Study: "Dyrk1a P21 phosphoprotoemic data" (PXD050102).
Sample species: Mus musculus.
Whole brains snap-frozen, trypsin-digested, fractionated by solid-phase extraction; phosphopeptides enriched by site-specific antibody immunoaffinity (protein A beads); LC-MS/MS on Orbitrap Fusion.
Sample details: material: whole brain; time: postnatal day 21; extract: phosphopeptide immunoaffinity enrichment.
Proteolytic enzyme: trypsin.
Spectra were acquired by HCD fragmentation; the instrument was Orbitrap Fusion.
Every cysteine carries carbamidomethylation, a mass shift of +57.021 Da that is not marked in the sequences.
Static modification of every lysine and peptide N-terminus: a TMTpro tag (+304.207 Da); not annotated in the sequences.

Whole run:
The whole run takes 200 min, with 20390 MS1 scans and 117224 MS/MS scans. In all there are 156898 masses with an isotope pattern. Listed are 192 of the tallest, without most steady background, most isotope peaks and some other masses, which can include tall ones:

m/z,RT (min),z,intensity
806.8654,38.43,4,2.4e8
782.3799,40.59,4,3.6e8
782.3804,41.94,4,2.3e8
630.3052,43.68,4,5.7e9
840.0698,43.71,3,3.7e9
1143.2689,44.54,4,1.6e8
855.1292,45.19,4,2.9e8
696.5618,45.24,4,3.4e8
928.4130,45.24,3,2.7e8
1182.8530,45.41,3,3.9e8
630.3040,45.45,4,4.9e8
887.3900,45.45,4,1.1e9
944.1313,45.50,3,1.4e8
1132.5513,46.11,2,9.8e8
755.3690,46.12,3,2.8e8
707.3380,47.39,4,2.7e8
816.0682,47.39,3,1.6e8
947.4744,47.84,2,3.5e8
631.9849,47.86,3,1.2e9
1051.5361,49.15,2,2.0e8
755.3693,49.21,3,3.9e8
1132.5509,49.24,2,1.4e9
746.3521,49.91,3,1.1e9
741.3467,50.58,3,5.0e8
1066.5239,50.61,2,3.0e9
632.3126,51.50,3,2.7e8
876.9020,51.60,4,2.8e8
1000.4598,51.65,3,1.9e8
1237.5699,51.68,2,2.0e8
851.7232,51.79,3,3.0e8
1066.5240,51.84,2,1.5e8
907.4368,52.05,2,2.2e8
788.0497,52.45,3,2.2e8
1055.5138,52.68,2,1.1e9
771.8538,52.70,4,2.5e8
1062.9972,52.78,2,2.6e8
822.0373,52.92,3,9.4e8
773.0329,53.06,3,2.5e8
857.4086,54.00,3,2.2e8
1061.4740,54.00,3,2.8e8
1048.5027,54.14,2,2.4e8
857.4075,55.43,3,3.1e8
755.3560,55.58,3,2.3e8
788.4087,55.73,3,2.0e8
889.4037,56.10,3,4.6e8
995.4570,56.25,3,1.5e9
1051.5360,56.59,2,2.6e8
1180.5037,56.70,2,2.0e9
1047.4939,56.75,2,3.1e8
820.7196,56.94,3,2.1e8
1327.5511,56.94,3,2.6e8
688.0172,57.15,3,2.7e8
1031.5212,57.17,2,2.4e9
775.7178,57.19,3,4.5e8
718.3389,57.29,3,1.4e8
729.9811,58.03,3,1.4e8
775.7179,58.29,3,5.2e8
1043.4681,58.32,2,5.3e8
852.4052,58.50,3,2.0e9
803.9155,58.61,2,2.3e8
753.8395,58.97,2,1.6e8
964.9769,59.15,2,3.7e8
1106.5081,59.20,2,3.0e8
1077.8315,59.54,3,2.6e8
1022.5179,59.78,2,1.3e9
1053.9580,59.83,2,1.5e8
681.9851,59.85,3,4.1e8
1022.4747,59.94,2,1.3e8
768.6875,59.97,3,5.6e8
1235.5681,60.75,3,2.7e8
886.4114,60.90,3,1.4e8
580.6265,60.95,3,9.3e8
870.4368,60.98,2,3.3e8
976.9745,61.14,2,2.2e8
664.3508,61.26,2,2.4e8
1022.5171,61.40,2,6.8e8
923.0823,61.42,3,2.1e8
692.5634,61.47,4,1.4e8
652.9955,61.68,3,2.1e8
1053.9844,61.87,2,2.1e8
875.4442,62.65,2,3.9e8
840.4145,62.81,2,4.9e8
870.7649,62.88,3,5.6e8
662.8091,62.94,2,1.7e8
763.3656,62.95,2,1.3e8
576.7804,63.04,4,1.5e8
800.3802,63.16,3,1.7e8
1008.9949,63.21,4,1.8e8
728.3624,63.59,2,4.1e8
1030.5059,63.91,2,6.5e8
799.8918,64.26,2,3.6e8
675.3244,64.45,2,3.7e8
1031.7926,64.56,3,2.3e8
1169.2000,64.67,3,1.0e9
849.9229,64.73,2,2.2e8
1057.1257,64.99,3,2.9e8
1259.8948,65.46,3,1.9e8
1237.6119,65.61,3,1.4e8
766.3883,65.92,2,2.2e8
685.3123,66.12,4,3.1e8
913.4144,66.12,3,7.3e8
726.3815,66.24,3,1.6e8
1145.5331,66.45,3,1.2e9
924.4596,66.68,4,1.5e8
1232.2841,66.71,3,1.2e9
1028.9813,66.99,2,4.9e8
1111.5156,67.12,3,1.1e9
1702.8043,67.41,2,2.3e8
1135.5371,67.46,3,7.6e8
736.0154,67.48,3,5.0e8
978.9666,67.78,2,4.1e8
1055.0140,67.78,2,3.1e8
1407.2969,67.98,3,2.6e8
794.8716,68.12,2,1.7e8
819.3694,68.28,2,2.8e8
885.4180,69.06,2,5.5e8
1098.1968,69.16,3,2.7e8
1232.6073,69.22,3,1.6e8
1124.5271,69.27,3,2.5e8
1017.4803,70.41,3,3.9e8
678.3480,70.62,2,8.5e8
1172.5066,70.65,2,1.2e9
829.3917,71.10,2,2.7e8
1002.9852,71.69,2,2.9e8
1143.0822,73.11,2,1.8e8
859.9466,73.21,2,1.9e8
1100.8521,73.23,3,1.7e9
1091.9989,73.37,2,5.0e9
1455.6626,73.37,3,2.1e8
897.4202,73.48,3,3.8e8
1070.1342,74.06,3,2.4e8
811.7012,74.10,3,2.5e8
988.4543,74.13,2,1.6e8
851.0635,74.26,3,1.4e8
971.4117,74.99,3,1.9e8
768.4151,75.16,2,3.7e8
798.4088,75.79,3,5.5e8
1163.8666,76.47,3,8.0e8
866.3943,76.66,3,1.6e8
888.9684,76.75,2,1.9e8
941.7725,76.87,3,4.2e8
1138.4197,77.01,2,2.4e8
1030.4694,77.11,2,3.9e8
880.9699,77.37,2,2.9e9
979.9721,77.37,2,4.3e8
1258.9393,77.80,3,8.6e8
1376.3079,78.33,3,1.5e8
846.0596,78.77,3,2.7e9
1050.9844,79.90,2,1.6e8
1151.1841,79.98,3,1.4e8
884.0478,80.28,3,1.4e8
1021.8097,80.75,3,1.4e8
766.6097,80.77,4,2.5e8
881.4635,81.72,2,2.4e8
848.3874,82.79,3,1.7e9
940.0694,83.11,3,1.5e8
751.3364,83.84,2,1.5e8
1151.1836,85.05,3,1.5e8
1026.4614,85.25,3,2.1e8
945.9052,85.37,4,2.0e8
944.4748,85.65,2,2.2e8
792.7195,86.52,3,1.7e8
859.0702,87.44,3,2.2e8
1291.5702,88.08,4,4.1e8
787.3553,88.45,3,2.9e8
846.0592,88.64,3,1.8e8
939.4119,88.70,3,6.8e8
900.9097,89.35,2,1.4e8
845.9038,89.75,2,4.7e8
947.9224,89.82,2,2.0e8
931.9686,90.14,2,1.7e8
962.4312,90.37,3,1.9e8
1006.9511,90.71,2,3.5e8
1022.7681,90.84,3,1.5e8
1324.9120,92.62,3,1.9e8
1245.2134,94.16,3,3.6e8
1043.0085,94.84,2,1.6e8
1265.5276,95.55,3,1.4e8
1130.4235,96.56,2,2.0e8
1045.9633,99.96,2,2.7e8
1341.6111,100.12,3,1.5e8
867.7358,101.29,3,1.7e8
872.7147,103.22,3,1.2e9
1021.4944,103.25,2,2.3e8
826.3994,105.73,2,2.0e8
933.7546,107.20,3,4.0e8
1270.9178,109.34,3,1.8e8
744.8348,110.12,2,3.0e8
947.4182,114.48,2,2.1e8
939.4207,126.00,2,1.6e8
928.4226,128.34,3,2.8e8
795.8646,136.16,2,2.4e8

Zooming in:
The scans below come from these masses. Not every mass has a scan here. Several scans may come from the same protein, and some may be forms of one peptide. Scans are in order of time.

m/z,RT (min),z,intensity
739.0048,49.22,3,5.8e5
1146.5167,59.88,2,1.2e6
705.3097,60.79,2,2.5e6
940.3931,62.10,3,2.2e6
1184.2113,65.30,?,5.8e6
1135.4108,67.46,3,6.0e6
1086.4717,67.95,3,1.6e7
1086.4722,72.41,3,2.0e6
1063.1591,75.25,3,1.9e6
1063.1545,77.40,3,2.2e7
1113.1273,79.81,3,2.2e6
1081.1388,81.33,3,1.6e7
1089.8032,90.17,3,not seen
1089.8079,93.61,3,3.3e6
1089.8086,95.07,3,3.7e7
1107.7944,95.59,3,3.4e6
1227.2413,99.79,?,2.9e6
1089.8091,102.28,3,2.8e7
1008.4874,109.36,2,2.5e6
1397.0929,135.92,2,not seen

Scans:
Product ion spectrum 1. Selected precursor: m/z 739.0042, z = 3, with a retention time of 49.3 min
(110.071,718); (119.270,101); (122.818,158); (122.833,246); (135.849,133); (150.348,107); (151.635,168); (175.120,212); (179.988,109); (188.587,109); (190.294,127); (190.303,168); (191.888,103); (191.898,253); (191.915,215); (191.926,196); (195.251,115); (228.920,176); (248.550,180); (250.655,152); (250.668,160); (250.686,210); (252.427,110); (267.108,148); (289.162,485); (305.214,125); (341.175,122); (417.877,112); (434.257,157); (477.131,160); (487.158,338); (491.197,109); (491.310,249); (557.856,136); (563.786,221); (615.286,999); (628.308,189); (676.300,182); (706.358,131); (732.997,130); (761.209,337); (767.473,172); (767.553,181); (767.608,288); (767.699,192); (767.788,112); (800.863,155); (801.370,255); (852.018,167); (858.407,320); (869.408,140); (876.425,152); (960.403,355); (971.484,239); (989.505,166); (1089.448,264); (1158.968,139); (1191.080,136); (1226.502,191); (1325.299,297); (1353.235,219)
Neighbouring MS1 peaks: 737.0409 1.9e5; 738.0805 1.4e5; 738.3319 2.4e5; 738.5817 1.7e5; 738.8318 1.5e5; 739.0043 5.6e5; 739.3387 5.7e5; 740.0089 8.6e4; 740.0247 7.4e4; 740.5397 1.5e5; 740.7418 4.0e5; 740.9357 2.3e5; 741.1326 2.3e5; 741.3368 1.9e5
Labelled peaks: 175.120: y1 +R, 289.162: y2 +N, 615.286: y5 +PND, 960.403: y8 +TED, 1089.448: y9 +E, 1226.502: y10 +H, 676.300: b2 +Y(ph)Q, 876.425: b4 +LS, 989.505: b5 +I, 563.786: b6(2+) +H, 628.308: b7(2+) +E, 800.863: b10(2+) +TED, 858.407: b4-H2O, 732.997: parent-H2O(3+), 267.108: int HE, 110.071: imm. H, 305.214: tag ion, 801.370: b10(2+) iso1
Candidate sequences:
1. Y(ph)QLSIHETEDPNDNR	firm

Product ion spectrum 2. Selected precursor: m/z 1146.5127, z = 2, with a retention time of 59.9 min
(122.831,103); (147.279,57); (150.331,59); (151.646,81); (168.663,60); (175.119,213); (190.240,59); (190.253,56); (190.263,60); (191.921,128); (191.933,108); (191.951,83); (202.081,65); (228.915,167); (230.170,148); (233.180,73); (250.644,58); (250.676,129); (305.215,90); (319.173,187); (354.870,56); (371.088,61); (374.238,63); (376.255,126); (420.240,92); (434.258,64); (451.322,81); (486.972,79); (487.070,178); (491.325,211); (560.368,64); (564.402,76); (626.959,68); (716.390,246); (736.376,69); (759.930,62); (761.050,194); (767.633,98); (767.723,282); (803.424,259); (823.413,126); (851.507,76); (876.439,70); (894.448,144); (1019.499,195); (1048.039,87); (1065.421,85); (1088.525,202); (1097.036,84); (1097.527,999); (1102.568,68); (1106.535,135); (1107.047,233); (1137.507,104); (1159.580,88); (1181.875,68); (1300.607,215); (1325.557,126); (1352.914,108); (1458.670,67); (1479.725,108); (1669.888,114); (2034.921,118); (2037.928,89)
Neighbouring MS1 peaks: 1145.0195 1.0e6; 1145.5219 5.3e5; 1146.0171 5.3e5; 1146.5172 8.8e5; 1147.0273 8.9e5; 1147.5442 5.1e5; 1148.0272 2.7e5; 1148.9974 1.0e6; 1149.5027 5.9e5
Labelled peaks: 175.119: y1 +R, 803.424: y7, 1019.499: y9 +TD, 736.376: b5, 823.413: b6 +S, 894.448: b7 +A, 1300.607: y12-H3PO4, 1458.670: y14-H3PO4, 876.439: b7-H2O, 1097.527: parent-H3PO4(2+), 1137.507: parent-H2O(2+), 305.215: tag ion
Candidate sequences:
1. GSGTESAPS(ph)DTDASLEVER	good

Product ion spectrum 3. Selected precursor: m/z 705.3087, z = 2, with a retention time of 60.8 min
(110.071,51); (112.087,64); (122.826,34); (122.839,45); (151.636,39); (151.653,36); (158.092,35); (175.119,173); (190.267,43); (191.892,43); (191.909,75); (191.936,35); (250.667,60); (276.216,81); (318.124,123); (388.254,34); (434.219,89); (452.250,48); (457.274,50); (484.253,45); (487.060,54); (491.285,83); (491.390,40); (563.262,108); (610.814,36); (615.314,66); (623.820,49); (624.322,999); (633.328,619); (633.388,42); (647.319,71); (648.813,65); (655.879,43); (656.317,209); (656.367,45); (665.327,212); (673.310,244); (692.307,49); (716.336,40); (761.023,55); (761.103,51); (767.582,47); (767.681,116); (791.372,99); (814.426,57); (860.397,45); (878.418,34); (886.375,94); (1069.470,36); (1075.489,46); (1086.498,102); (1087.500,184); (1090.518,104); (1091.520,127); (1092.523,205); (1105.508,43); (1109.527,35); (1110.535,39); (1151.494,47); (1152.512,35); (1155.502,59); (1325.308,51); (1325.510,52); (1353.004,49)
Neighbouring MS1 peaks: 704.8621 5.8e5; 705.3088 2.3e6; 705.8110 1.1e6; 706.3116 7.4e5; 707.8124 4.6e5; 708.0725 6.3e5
Labelled peaks: 175.119: y1 +R, 434.219: y3 +VC, 563.262: y4 +E, 692.307: y5 +E, 791.372: y6 +V, 452.250: b1 +M(ox), 1075.489: b6, 158.092: y1-NH3, 318.124: y2-NH3, 860.397: y7-H3PO4, 878.418: b5-H3PO4, 656.317: parent-H3PO4(2+), 673.310: parent-CH4SO(2+), 112.087: imm. R-NH3
Candidate sequences:
1. M(ox)S(ph)VEEVCR	firm

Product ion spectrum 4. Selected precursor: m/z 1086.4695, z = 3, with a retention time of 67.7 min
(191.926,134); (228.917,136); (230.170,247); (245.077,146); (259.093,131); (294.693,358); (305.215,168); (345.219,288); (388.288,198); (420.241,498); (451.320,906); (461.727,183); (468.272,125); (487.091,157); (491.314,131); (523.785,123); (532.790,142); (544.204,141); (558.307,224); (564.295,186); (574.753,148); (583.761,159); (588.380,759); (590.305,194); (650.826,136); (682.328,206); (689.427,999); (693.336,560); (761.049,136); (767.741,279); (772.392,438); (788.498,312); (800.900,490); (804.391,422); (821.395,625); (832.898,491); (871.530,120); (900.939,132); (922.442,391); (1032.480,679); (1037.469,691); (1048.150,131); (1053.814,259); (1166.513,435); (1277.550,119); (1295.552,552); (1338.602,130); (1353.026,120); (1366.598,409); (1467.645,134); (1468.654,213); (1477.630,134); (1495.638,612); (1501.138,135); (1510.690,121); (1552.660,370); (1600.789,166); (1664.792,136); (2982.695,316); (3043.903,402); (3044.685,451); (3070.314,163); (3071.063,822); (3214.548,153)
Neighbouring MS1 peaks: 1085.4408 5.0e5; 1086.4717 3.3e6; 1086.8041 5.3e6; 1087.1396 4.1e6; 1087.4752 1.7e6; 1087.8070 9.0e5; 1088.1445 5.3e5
Labelled peaks: 451.320: y1 +K, 588.380: y2 +H, 294.693: y2(2+), 689.427: y3 +T, 345.219: y3(2+), 788.498: y4 +V, 468.272: y5(2+) +M(ox), 532.790: y6(2+) +E, 590.305: y7(2+) +D, 420.241: b1 +D, 564.295: b3 +GS, 693.336: b4 +E, 821.395: b5 +Q, 922.442: b6 +T, 1037.469: b7 +D, 1166.513: b8 +E, 1295.552: b9 +E, 1366.598: b10 +A, 1495.638: b11 +E, 1552.660: b12 +G, 871.530: y5-CH4SO, 523.785: y6-H2O(2+), 558.307: y7-CH4SO(2+), 682.328: y9-H3PO4(2+), 804.391: y11-H3PO4(2+), 1664.792: y12-H3PO4, 832.898: y12-H3PO4(2+), 1277.550: b9-H2O, 1477.630: b11-H2O, 1338.602: a10, 1467.645: a11, 1053.814: parent-H3PO4(3+), 245.077: int DE, 259.093: int EE, 305.215: tag ion, 1468.654: a11 iso1
Candidate sequences:
1. DGSEQTDEEAEGPFS(ph)DDEM(ox)VTHK	firm

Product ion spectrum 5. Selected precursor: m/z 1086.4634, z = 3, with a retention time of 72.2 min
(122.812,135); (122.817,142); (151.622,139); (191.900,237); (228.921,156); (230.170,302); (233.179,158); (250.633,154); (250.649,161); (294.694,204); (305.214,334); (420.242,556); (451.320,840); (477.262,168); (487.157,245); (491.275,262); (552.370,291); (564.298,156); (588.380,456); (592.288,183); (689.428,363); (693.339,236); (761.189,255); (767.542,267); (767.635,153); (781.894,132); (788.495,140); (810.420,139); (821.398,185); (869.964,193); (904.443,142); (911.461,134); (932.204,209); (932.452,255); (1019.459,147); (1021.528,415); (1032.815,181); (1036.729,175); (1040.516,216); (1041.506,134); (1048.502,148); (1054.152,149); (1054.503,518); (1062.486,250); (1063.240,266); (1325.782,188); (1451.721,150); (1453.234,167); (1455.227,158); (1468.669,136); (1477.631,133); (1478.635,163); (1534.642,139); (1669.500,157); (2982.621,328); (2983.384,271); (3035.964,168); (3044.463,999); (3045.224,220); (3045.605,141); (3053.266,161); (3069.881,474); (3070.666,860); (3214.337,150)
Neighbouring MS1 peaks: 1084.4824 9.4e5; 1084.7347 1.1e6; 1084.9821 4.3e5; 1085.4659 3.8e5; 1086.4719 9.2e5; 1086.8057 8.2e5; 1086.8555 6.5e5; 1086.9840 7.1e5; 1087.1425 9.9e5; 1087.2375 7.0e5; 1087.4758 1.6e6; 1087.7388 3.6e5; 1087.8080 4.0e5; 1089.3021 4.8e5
Same precursor as scan 4, but 4 min later. A modification may sit on another residue here, which would move the fragments between the two sites. Shared peaks include that scan's b3, b4, b5, y1, y2, y2(2+), y3 and y4.
Labelled peaks: 451.320: y1 +K, 588.380: y2 +H, 294.694: y2(2+), 689.428: y3 +T, 788.495: y4 +V, 420.242: b1 +D, 477.262: b2 +G, 564.298: b3 +S, 693.339: b4 +E, 821.398: b5 +Q, 904.443: b6-H3PO4, 1019.459: b7-H3PO4, 1477.631: b11-H3PO4, 1534.642: b12-H3PO4, 305.214: tag ion, 1478.635: b11-H3PO4 iso1
Candidate sequences:
1. DGSEQT(ph)DEEAEGPFSDDEM(ox)VTHK	firm

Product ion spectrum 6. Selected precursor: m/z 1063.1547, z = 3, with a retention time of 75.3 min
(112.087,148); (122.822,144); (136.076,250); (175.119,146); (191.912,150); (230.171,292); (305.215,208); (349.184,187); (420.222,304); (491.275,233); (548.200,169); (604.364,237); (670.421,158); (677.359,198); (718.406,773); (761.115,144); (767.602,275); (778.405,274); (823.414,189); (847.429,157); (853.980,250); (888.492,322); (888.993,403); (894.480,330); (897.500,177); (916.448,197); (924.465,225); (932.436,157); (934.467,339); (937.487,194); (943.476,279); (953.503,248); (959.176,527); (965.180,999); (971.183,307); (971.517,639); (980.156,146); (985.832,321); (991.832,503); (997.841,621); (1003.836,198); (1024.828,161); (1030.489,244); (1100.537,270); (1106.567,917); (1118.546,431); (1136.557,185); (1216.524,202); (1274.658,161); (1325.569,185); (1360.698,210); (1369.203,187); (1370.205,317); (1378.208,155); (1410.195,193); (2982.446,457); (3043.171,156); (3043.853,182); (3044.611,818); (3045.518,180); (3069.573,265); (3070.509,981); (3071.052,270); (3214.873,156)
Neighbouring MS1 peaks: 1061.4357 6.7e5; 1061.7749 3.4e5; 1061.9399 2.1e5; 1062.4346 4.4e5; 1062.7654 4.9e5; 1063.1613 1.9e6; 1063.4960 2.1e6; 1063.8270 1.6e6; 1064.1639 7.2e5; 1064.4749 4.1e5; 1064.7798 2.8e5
Labelled peaks: 175.119: y1 +R, 349.184: y3 +SS, 420.222: y4 +A, 677.359: y7 +GSI, 778.405: y8 +T, 1216.524: y12, 823.414: b5, 924.465: b6 +T, 847.429: y9-H3PO4, 934.467: y10-H3PO4, 1118.546: y12-H3PO4, 943.476: y16-H3PO4(2+), 1106.567: b8-H3PO4, 1274.658: b10-H3PO4, 853.980: b11-H3PO4(2+), 937.487: b12-H3PO4(2+), 1030.489: parent-H3PO4(3+), 112.087: imm. R-NH3, 305.215: tag ion
Candidate sequences:
1. SNSTETLS(ph)PAKS(ph)PSSS(ph)TGSIASSR	good
2. SNSTETLS(ph)PAKS(ph)PSS(ph)STGSIASSR	speculative
The site of the modification is ambiguous.

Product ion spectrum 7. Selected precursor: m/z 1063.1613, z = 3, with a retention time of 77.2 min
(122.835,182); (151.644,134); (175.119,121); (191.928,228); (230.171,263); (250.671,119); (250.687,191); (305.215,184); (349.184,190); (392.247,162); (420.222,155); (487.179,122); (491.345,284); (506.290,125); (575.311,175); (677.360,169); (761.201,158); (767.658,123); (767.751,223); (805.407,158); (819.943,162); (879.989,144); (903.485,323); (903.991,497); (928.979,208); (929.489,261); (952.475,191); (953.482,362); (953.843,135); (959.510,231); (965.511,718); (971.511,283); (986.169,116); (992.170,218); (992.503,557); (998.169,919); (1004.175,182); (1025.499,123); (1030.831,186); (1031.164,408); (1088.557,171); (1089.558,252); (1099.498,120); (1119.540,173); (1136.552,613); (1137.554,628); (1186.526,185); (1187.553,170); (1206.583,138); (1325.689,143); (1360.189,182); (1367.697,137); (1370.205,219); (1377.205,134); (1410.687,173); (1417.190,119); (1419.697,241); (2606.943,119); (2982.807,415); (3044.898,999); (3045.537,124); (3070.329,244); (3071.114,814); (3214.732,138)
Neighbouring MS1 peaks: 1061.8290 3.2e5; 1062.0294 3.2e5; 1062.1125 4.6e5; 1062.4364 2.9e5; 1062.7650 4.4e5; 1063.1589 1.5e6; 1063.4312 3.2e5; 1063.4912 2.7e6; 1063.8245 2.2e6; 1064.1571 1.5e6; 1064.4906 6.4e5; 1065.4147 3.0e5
Labelled peaks: 175.119: y1 +R, 349.184: y3 +SS, 420.222: y4 +A, 677.360: y7 +GSI, 952.475: y10 +SST, 1136.552: y12 +PS, 392.247: b1 +S, 506.290: b2 +N, 1119.540: y12-NH3, 903.485: y16-H3PO4(2+), 575.311: b3-H3PO4, 805.407: b5-H3PO4, 1099.498: b7-H2O, 1186.526: b8-H3PO4, 305.215: tag ion, 903.991: y16-H3PO4(2+) iso1, 1137.554: y12 iso1
Candidate sequences:
1. SNS(ph)TETLS(ph)PAKS(ph)PSSSTGSIASSR	tentative
2. SNS(ph)TET(ph)LSPAKS(ph)PSSSTGSIASSR	speculative
3. SNST(ph)ETLS(ph)PAKS(ph)PSSSTGSIASSR	speculative
4. SNST(ph)ET(ph)LSPAKS(ph)PSSSTGSIASSR	speculative
The site of the modification is ambiguous.

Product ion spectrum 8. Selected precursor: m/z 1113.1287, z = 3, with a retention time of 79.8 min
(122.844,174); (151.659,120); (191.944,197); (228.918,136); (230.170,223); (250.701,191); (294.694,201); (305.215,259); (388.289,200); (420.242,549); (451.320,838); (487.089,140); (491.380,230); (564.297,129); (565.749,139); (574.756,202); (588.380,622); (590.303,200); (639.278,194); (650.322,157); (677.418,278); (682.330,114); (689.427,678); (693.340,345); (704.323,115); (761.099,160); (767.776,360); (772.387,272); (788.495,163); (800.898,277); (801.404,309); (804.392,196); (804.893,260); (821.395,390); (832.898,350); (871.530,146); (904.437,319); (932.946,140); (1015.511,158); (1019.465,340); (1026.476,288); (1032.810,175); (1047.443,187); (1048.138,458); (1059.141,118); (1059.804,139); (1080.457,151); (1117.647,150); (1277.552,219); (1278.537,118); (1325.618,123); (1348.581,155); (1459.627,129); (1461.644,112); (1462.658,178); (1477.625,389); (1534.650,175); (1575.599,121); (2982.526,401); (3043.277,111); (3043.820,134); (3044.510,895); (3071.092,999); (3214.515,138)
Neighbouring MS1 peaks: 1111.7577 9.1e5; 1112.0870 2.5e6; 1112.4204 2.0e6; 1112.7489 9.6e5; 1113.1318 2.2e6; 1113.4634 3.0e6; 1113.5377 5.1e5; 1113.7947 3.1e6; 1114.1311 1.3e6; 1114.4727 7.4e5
Relative to scan 4, the neutral mass is about 79.98 Da heavier. Shared peaks include that scan's b4, b5, y1, y2, y2(2+), y3, y4 and y7(2+). Shifted by that mass: that scan's b11 to 1575.599.
Labelled peaks: 451.320: y1 +K, 588.380: y2 +H, 294.694: y2(2+), 689.427: y3 +T, 788.495: y4 +V, 590.303: y7(2+) +DEM(ox), 420.242: b1 +D, 564.297: b3 +GS, 693.340: b4 +E, 821.395: b5 +Q, 1575.599: b11, 871.530: y5-CH4SO, 682.330: y9-H3PO4(2+), 804.392: y11-H3PO4(2+), 832.898: y12-H3PO4(2+), 932.946: y14-H3PO4(2+), 904.437: b6-H3PO4, 1019.465: b7-H3PO4, 1277.552: b9-H3PO4, 1348.581: b10-H3PO4, 1477.625: b11-H3PO4, 1534.650: b12-H3PO4, 1080.457: parent-H3PO4(3+), 305.215: tag ion, 804.893: y11-H3PO4(2+) iso1
Candidate sequences:
1. DGSEQT(ph)DEEAEGPFS(ph)DDEM(ox)VTHK	firm

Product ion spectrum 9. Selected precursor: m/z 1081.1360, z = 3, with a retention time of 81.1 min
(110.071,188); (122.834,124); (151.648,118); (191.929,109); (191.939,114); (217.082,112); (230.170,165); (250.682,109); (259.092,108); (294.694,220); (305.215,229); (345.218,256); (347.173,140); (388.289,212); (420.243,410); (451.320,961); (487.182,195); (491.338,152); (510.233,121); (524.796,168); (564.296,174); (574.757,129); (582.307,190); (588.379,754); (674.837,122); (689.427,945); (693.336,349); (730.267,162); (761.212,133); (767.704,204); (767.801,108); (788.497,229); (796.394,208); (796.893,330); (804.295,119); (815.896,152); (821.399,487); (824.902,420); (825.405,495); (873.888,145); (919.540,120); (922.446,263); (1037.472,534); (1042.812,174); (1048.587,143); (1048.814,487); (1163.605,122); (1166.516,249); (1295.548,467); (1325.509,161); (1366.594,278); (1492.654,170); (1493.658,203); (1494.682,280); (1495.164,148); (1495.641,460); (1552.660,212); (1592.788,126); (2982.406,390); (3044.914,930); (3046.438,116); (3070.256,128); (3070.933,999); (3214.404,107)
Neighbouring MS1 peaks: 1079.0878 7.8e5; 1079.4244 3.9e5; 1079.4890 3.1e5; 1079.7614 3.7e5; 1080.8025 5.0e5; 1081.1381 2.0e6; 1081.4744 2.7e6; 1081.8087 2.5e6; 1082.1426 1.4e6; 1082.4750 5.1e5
Relative to scan 5, this peptide measures about 15.98 Da lighter. Recurring here: scan 5's b3, b4, b5, y1, y2, y2(2+), y3 and y4.
Labelled peaks: 451.320: y1 +K, 588.379: y2 +H, 294.694: y2(2+), 689.427: y3 +T, 345.218: y3(2+), 788.497: y4 +V, 919.540: y5 +M, 1048.587: y6 +E, 524.796: y6(2+), 1163.605: y7 +D, 582.307: y7(2+), 873.888: y12(2+), 420.243: b1 +D, 564.296: b3 +GS, 693.336: b4 +E, 821.399: b5 +Q, 922.446: b6 +T, 1037.472: b7 +D, 1166.516: b8 +E, 1295.548: b9 +E, 1366.594: b10 +A, 1495.641: b11 +E, 1552.660: b12 +G, 796.394: y11-H3PO4(2+), 824.902: y12-H3PO4(2+), 217.082: int SE, 259.092: int EE, 110.071: imm. H, 305.215: tag ion, 796.893: y11-H3PO4(2+) iso1, 825.405: y12-H3PO4(2+) iso1
Candidate sequences:
1. DGSEQTDEEAEGPFS(ph)DDEMVTHK	firm

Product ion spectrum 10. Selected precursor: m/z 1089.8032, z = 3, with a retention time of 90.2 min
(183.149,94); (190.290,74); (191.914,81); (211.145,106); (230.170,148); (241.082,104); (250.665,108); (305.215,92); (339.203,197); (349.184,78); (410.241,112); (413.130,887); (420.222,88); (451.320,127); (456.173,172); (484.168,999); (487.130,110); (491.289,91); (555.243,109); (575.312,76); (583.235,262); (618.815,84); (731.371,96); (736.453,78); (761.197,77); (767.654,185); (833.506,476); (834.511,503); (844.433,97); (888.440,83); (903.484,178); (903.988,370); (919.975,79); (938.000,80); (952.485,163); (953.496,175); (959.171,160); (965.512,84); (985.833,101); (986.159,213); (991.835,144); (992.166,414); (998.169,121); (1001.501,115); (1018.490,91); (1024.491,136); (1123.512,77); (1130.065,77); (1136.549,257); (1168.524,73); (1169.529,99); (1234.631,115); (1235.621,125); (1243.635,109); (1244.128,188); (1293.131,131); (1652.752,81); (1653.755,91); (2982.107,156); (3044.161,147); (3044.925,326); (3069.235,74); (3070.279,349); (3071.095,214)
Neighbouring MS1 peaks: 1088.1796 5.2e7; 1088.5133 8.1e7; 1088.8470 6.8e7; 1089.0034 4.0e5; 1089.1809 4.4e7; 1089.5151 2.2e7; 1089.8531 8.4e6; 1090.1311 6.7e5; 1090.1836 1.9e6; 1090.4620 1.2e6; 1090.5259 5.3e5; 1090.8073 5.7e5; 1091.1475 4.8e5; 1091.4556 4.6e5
Labelled peaks: 349.184: y3 +SSR, 420.222: y4 +A, 952.485: y10, 1136.549: y12 +PS, 903.484: y16-H3PO4(2+), 575.312: b3-H3PO4, 305.215: tag ion, 903.988: y16-H3PO4(2+) iso1, 953.496: y10 iso1
Candidate sequences:
1. SNS(ph)TET(ph)LS(ph)PAKS(ph)PSSSTGSIASSR	tentative
2. SNS(ph)T(ph)ETLS(ph)PAKS(ph)PSSSTGSIASSR	speculative
3. SNST(ph)ET(ph)LS(ph)PAKS(ph)PSSSTGSIASSR	speculative
4. S(ph)NST(ph)ET(ph)LSPAKS(ph)PSSSTGSIASSR	speculative
The site of the modification is ambiguous.

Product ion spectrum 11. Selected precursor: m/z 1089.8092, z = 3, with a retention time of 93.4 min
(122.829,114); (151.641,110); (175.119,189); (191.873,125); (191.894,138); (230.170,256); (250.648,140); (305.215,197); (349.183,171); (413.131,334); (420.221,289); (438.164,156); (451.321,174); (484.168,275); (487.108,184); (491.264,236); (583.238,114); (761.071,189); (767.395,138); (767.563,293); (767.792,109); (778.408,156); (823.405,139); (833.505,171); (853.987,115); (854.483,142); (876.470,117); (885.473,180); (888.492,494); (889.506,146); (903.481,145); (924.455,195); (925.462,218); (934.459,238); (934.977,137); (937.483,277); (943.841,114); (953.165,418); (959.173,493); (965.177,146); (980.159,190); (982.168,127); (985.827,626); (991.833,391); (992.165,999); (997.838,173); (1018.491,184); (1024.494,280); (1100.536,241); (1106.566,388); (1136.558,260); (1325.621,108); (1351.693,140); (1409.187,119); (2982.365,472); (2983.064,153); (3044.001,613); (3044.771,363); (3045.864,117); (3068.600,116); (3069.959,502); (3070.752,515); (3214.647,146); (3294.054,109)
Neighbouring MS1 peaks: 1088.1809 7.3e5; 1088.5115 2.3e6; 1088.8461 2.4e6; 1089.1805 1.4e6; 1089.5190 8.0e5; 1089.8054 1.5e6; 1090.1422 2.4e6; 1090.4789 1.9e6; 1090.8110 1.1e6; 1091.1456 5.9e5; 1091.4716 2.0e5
Compared with scan 6, the neutral mass is about 79.96 Da heavier. Recurring here: that scan's b5, b6, y1, y3, y4 and y8.
Labelled peaks: 175.119: y1 +R, 349.183: y3 +SS, 420.221: y4 +A, 778.408: y8, 823.405: b5, 924.455: b6 +T, 934.459: y10-H3PO4, 1106.566: b8-H3PO4, 853.987: b11-H3PO4(2+), 937.483: b12-H3PO4(2+), 305.215: tag ion, 854.483: b11-H3PO4(2+) iso1, 925.462: b6 iso1
Candidate sequences:
1. SNSTETLS(ph)PAKS(ph)PS(ph)SS(ph)TGSIASSR	tentative
2. SNSTETLS(ph)PAKS(ph)PS(ph)S(ph)STGSIASSR	speculative
The site of the modification is ambiguous.

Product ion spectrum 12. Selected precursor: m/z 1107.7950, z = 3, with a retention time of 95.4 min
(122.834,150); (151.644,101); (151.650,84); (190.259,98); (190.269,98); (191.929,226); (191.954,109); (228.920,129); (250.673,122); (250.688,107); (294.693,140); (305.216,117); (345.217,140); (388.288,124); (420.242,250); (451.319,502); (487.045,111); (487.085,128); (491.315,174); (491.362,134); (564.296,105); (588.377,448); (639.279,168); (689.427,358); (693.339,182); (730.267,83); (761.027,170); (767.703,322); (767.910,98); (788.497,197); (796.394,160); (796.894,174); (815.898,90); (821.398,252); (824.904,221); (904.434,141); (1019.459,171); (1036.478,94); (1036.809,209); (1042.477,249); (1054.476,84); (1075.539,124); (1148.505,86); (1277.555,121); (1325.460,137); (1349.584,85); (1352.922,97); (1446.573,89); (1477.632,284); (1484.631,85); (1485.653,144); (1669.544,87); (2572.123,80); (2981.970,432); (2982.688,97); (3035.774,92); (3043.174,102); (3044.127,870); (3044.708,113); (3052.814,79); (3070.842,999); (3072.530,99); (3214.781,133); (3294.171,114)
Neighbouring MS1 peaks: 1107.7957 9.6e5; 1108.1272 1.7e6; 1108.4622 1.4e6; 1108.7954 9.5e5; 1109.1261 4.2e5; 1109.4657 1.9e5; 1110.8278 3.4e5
Relative to scan 9, this peptide measures about 79.98 Da heavier. The peaks in common include that scan's b4, b5, y1, y2, y2(2+), y3, y3(2+) and y4. Moved by the same mass: scan 9's b10 to 1446.573.
Labelled peaks: 451.319: y1 +K, 588.377: y2 +H, 294.693: y2(2+), 689.427: y3 +T, 345.217: y3(2+), 788.497: y4 +V, 420.242: b1 +D, 564.296: b3 +GS, 693.339: b4 +E, 821.398: b5 +Q, 1446.573: b10, 796.394: y11-H3PO4(2+), 824.904: y12-H3PO4(2+), 904.434: b6-H3PO4, 1019.459: b7-H3PO4, 1148.505: b8-H3PO4, 1277.555: b9-H3PO4, 1477.632: b11-H3PO4, 305.216: tag ion, 796.894: y11-H3PO4(2+) iso1
Candidate sequences:
1. DGSEQT(ph)DEEAEGPFS(ph)DDEMVTHK	firm

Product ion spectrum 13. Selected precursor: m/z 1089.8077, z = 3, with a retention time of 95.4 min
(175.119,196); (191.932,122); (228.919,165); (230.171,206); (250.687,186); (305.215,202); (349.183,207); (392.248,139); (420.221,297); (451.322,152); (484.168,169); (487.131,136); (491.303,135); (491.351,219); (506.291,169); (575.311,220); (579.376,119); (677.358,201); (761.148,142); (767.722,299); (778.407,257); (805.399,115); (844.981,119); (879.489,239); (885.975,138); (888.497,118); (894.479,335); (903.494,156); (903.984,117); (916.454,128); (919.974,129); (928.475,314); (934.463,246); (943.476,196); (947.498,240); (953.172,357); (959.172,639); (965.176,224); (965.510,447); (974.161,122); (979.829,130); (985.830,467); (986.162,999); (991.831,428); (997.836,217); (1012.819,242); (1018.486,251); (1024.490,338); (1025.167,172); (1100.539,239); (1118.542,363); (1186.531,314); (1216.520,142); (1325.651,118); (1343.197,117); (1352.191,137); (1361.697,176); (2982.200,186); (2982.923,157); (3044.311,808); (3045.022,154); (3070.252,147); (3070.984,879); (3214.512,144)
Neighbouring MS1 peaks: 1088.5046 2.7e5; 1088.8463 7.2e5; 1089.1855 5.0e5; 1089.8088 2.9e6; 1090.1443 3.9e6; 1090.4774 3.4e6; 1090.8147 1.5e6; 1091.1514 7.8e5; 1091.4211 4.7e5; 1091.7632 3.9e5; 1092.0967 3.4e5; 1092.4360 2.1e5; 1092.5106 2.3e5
Relative to scan 6, the neutral mass is about 79.96 Da heavier. The peaks in common include that scan's y1, y3, y4, y7, y8 and y12.
Labelled peaks: 175.119: y1 +R, 349.183: y3 +SS, 420.221: y4 +A, 677.358: y7 +GSI, 778.407: y8 +T, 1216.520: y12, 392.248: b1 +S, 506.291: b2 +N, 934.463: y10-H2O, 1118.542: y12-H3PO4, 943.476: y16-H3PO4(2+), 575.311: b3-H3PO4, 805.399: b5-H3PO4, 1186.531: b8-H3PO4, 305.215: tag ion
Candidate sequences:
1. SNS(ph)TETLS(ph)PAKS(ph)PS(ph)SSTGSIASSR	tentative
2. SNS(ph)TET(ph)LSPAKS(ph)PS(ph)SSTGSIASSR	speculative
3. SNS(ph)TET(ph)LS(ph)PAKSPSSS(ph)TGSIASSR	speculative
4. SNS(ph)TET(ph)LS(ph)PAKSPSS(ph)STGSIASSR	speculative
The site of the modification is ambiguous.

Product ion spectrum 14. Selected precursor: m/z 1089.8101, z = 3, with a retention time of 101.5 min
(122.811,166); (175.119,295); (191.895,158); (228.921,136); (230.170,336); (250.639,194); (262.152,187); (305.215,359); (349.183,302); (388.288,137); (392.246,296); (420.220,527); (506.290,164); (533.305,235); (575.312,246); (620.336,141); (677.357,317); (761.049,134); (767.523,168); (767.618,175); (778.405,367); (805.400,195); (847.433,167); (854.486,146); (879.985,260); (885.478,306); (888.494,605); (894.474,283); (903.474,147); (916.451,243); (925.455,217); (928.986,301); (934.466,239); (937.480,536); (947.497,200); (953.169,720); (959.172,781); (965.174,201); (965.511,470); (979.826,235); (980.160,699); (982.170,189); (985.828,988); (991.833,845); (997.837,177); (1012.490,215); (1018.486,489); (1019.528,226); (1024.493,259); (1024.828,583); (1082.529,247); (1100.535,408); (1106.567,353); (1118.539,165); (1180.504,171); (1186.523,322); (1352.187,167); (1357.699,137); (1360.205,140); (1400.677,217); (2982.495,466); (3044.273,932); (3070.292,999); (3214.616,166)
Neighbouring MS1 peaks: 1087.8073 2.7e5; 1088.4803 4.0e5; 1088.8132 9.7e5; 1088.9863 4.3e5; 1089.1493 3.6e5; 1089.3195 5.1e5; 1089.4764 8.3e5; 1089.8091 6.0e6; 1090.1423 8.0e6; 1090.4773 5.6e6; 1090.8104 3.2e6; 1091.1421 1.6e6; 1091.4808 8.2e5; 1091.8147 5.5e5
Compared with scan 6, this peptide measures about 79.97 Da heavier. Recurring here: scan 6's y1, y3, y4, y7 and y8.
Labelled peaks: 175.119: y1 +R, 262.152: y2 +S, 349.183: y3 +S, 420.220: y4 +A, 533.305: y5 +I, 620.336: y6 +S, 677.357: y7 +G, 778.405: y8 +T, 392.246: b1 +S, 506.290: b2 +N, 847.433: y9-H3PO4, 934.466: y10-H3PO4, 575.312: b3-H3PO4, 805.400: b5-H3PO4, 1019.528: b7-H3PO4, 1106.567: b8-H3PO4, 1186.523: b8-H2O, 937.480: b12-H3PO4(2+), 305.215: tag ion
Candidate sequences:
1. SNS(ph)TETLSPAKS(ph)PS(ph)SS(ph)TGSIASSR	fair
2. SNS(ph)TETLSPAKS(ph)PSS(ph)S(ph)TGSIASSR	speculative
3. SNS(ph)TETLSPAKS(ph)PS(ph)S(ph)STGSIASSR	speculative
The site of the modification is ambiguous.

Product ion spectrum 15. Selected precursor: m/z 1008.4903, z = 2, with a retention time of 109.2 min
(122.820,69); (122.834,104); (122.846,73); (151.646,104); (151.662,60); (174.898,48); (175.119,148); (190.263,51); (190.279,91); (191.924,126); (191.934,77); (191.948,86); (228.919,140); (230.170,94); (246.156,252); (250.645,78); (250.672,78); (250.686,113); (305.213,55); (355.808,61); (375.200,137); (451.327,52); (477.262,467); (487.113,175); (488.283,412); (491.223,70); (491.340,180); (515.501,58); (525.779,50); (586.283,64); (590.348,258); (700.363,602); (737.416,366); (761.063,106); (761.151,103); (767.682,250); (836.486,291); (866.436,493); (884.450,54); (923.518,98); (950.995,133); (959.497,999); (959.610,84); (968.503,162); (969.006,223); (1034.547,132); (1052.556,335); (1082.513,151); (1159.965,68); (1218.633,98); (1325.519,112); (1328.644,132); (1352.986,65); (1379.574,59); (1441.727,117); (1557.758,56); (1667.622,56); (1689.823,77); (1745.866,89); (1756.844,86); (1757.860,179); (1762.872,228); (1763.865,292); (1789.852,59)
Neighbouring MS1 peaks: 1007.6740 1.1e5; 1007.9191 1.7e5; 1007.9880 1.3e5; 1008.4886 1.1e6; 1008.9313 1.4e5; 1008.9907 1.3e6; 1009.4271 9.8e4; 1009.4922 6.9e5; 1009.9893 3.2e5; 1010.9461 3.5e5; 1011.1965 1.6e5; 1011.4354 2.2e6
Labelled peaks: 175.119: y1 +R, 246.156: y2 +A, 375.200: y3 +E, 488.283: y4 +L, 700.363: y6 +PD, 477.262: b2 +GD, 590.348: b3 +I, 737.416: b4 +F, 836.486: b5 +V, 923.518: b6 +S, 1052.556: b7 +E, 586.283: y5-NH3, 866.436: y8-H3PO4, 1082.513: y10-H3PO4, 1328.644: y12-H3PO4, 1441.727: y13-H3PO4, 1034.547: b7-H2O, 1218.633: b9-H3PO4, 959.497: parent-H3PO4(2+), 305.213: tag ion
Candidate sequences:
1. GDIFVSEPS(ph)PDLEAR	firm

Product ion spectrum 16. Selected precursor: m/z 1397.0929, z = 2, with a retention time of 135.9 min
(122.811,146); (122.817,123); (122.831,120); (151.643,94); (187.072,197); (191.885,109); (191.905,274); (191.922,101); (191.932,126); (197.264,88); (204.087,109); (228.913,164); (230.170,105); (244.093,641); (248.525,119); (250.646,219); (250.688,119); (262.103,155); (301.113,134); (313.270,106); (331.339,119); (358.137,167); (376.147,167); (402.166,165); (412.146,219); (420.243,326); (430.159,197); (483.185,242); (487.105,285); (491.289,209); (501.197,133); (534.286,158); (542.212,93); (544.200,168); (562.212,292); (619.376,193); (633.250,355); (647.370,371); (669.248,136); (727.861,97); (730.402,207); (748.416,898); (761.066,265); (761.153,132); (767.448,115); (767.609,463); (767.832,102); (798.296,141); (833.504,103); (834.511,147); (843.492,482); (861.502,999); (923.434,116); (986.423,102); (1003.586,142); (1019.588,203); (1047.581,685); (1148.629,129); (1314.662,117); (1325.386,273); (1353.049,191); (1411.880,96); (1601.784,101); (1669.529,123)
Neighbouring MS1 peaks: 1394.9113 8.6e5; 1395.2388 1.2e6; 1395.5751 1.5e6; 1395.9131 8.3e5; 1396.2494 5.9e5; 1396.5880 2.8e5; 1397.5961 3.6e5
Labelled peaks: 262.103: y2 +EN, 376.147: y4 +GG, 562.212: y6 +GE, 633.250: y7 +A, 420.243: b1 +D, 534.286: b2 +N, 647.370: b3 +L, 748.416: b4 +T, 861.502: b5 +L, 1047.581: b6 +W, 1148.629: b7 +T, 244.093: y2-H2O, 301.113: y3-H2O, 358.137: y4-H2O, 544.200: y6-H2O, 730.402: b4-H2O, 843.492: b5-H2O, 619.376: a3, 833.504: a5, 1019.588: a6, 187.072: int GE, 402.166: int DTQG, 430.159: int QGDE
Candidate sequences:
1. DNLTLWTS(ph)DTQGDEAEAGEGGEN	fair
2. DNLTLWTSDT(ph)QGDEAEAGEGGEN	speculative
The site of the modification is ambiguous.

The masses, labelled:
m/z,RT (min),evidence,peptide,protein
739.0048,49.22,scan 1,Y(ph)QLSIHETEDPNDNR,Atp1a3
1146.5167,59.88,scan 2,GSGTESAPS(ph)DTDASLEVER,Tecpr1
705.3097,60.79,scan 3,M(ox)S(ph)VEEVCR,Atp1a3
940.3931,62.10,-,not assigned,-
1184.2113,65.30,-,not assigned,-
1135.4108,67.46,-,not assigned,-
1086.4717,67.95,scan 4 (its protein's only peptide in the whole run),DGSEQTDEEAEGPFS(ph)DDEM(ox)VTHK,Reep3 (rests on one peptide)
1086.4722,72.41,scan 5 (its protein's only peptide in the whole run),DGSEQT(ph)DEEAEGPFSDDEM(ox)VTHK,Reep3 (rests on one peptide)
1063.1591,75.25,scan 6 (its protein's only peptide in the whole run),SNSTETLS(ph)PAKS(ph)PSSS(ph)TGSIASSR (site uncertain),Adam22 (rests on one peptide)
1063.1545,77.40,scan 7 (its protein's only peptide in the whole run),SNS(ph)TETLS(ph)PAKS(ph)PSSSTGSIASSR (site uncertain),Adam22 (rests on one peptide)
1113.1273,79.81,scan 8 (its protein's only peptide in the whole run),DGSEQT(ph)DEEAEGPFS(ph)DDEM(ox)VTHK,Reep3 (rests on one peptide)
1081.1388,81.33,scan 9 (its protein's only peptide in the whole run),DGSEQTDEEAEGPFS(ph)DDEMVTHK,Reep3 (rests on one peptide)
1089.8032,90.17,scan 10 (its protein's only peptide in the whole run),SNS(ph)TET(ph)LS(ph)PAKS(ph)PSSSTGSIASSR (site uncertain),Adam22 (rests on one peptide)
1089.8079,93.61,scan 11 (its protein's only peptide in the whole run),SNSTETLS(ph)PAKS(ph)PS(ph)SS(ph)TGSIASSR (uncertain),"Adam22, if the peptide is right (rests on one peptide)"
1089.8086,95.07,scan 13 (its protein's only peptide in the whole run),SNS(ph)TETLS(ph)PAKS(ph)PS(ph)SSTGSIASSR (site uncertain),Adam22 (rests on one peptide)
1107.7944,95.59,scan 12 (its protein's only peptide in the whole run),DGSEQT(ph)DEEAEGPFS(ph)DDEMVTHK,Reep3 (rests on one peptide)
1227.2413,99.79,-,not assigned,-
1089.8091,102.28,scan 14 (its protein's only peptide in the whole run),SNS(ph)TETLSPAKS(ph)PS(ph)SS(ph)TGSIASSR (site uncertain),Adam22 (rests on one peptide)
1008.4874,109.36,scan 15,GDIFVSEPS(ph)PDLEAR,Tecpr1
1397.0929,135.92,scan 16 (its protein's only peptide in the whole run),DNLTLWTS(ph)DTQGDEAEAGEGGEN (site uncertain),Ywhaz (rests on one peptide)

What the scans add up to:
- Scans 1 and 3: 2 peptides of Sodium/potassium-transporting ATPase subunit alpha-3 (Atp1a3, Q6PIC6). These scans cover residues 36-43 and 478-492 of its 1013 residues.
- Scans 2 and 15: 2 peptides of Tectonin beta-propeller repeat-containing protein 1 (Tecpr1, Q80VP0). These scans cover residues 405-423 and 743-757 of its 1166 residues.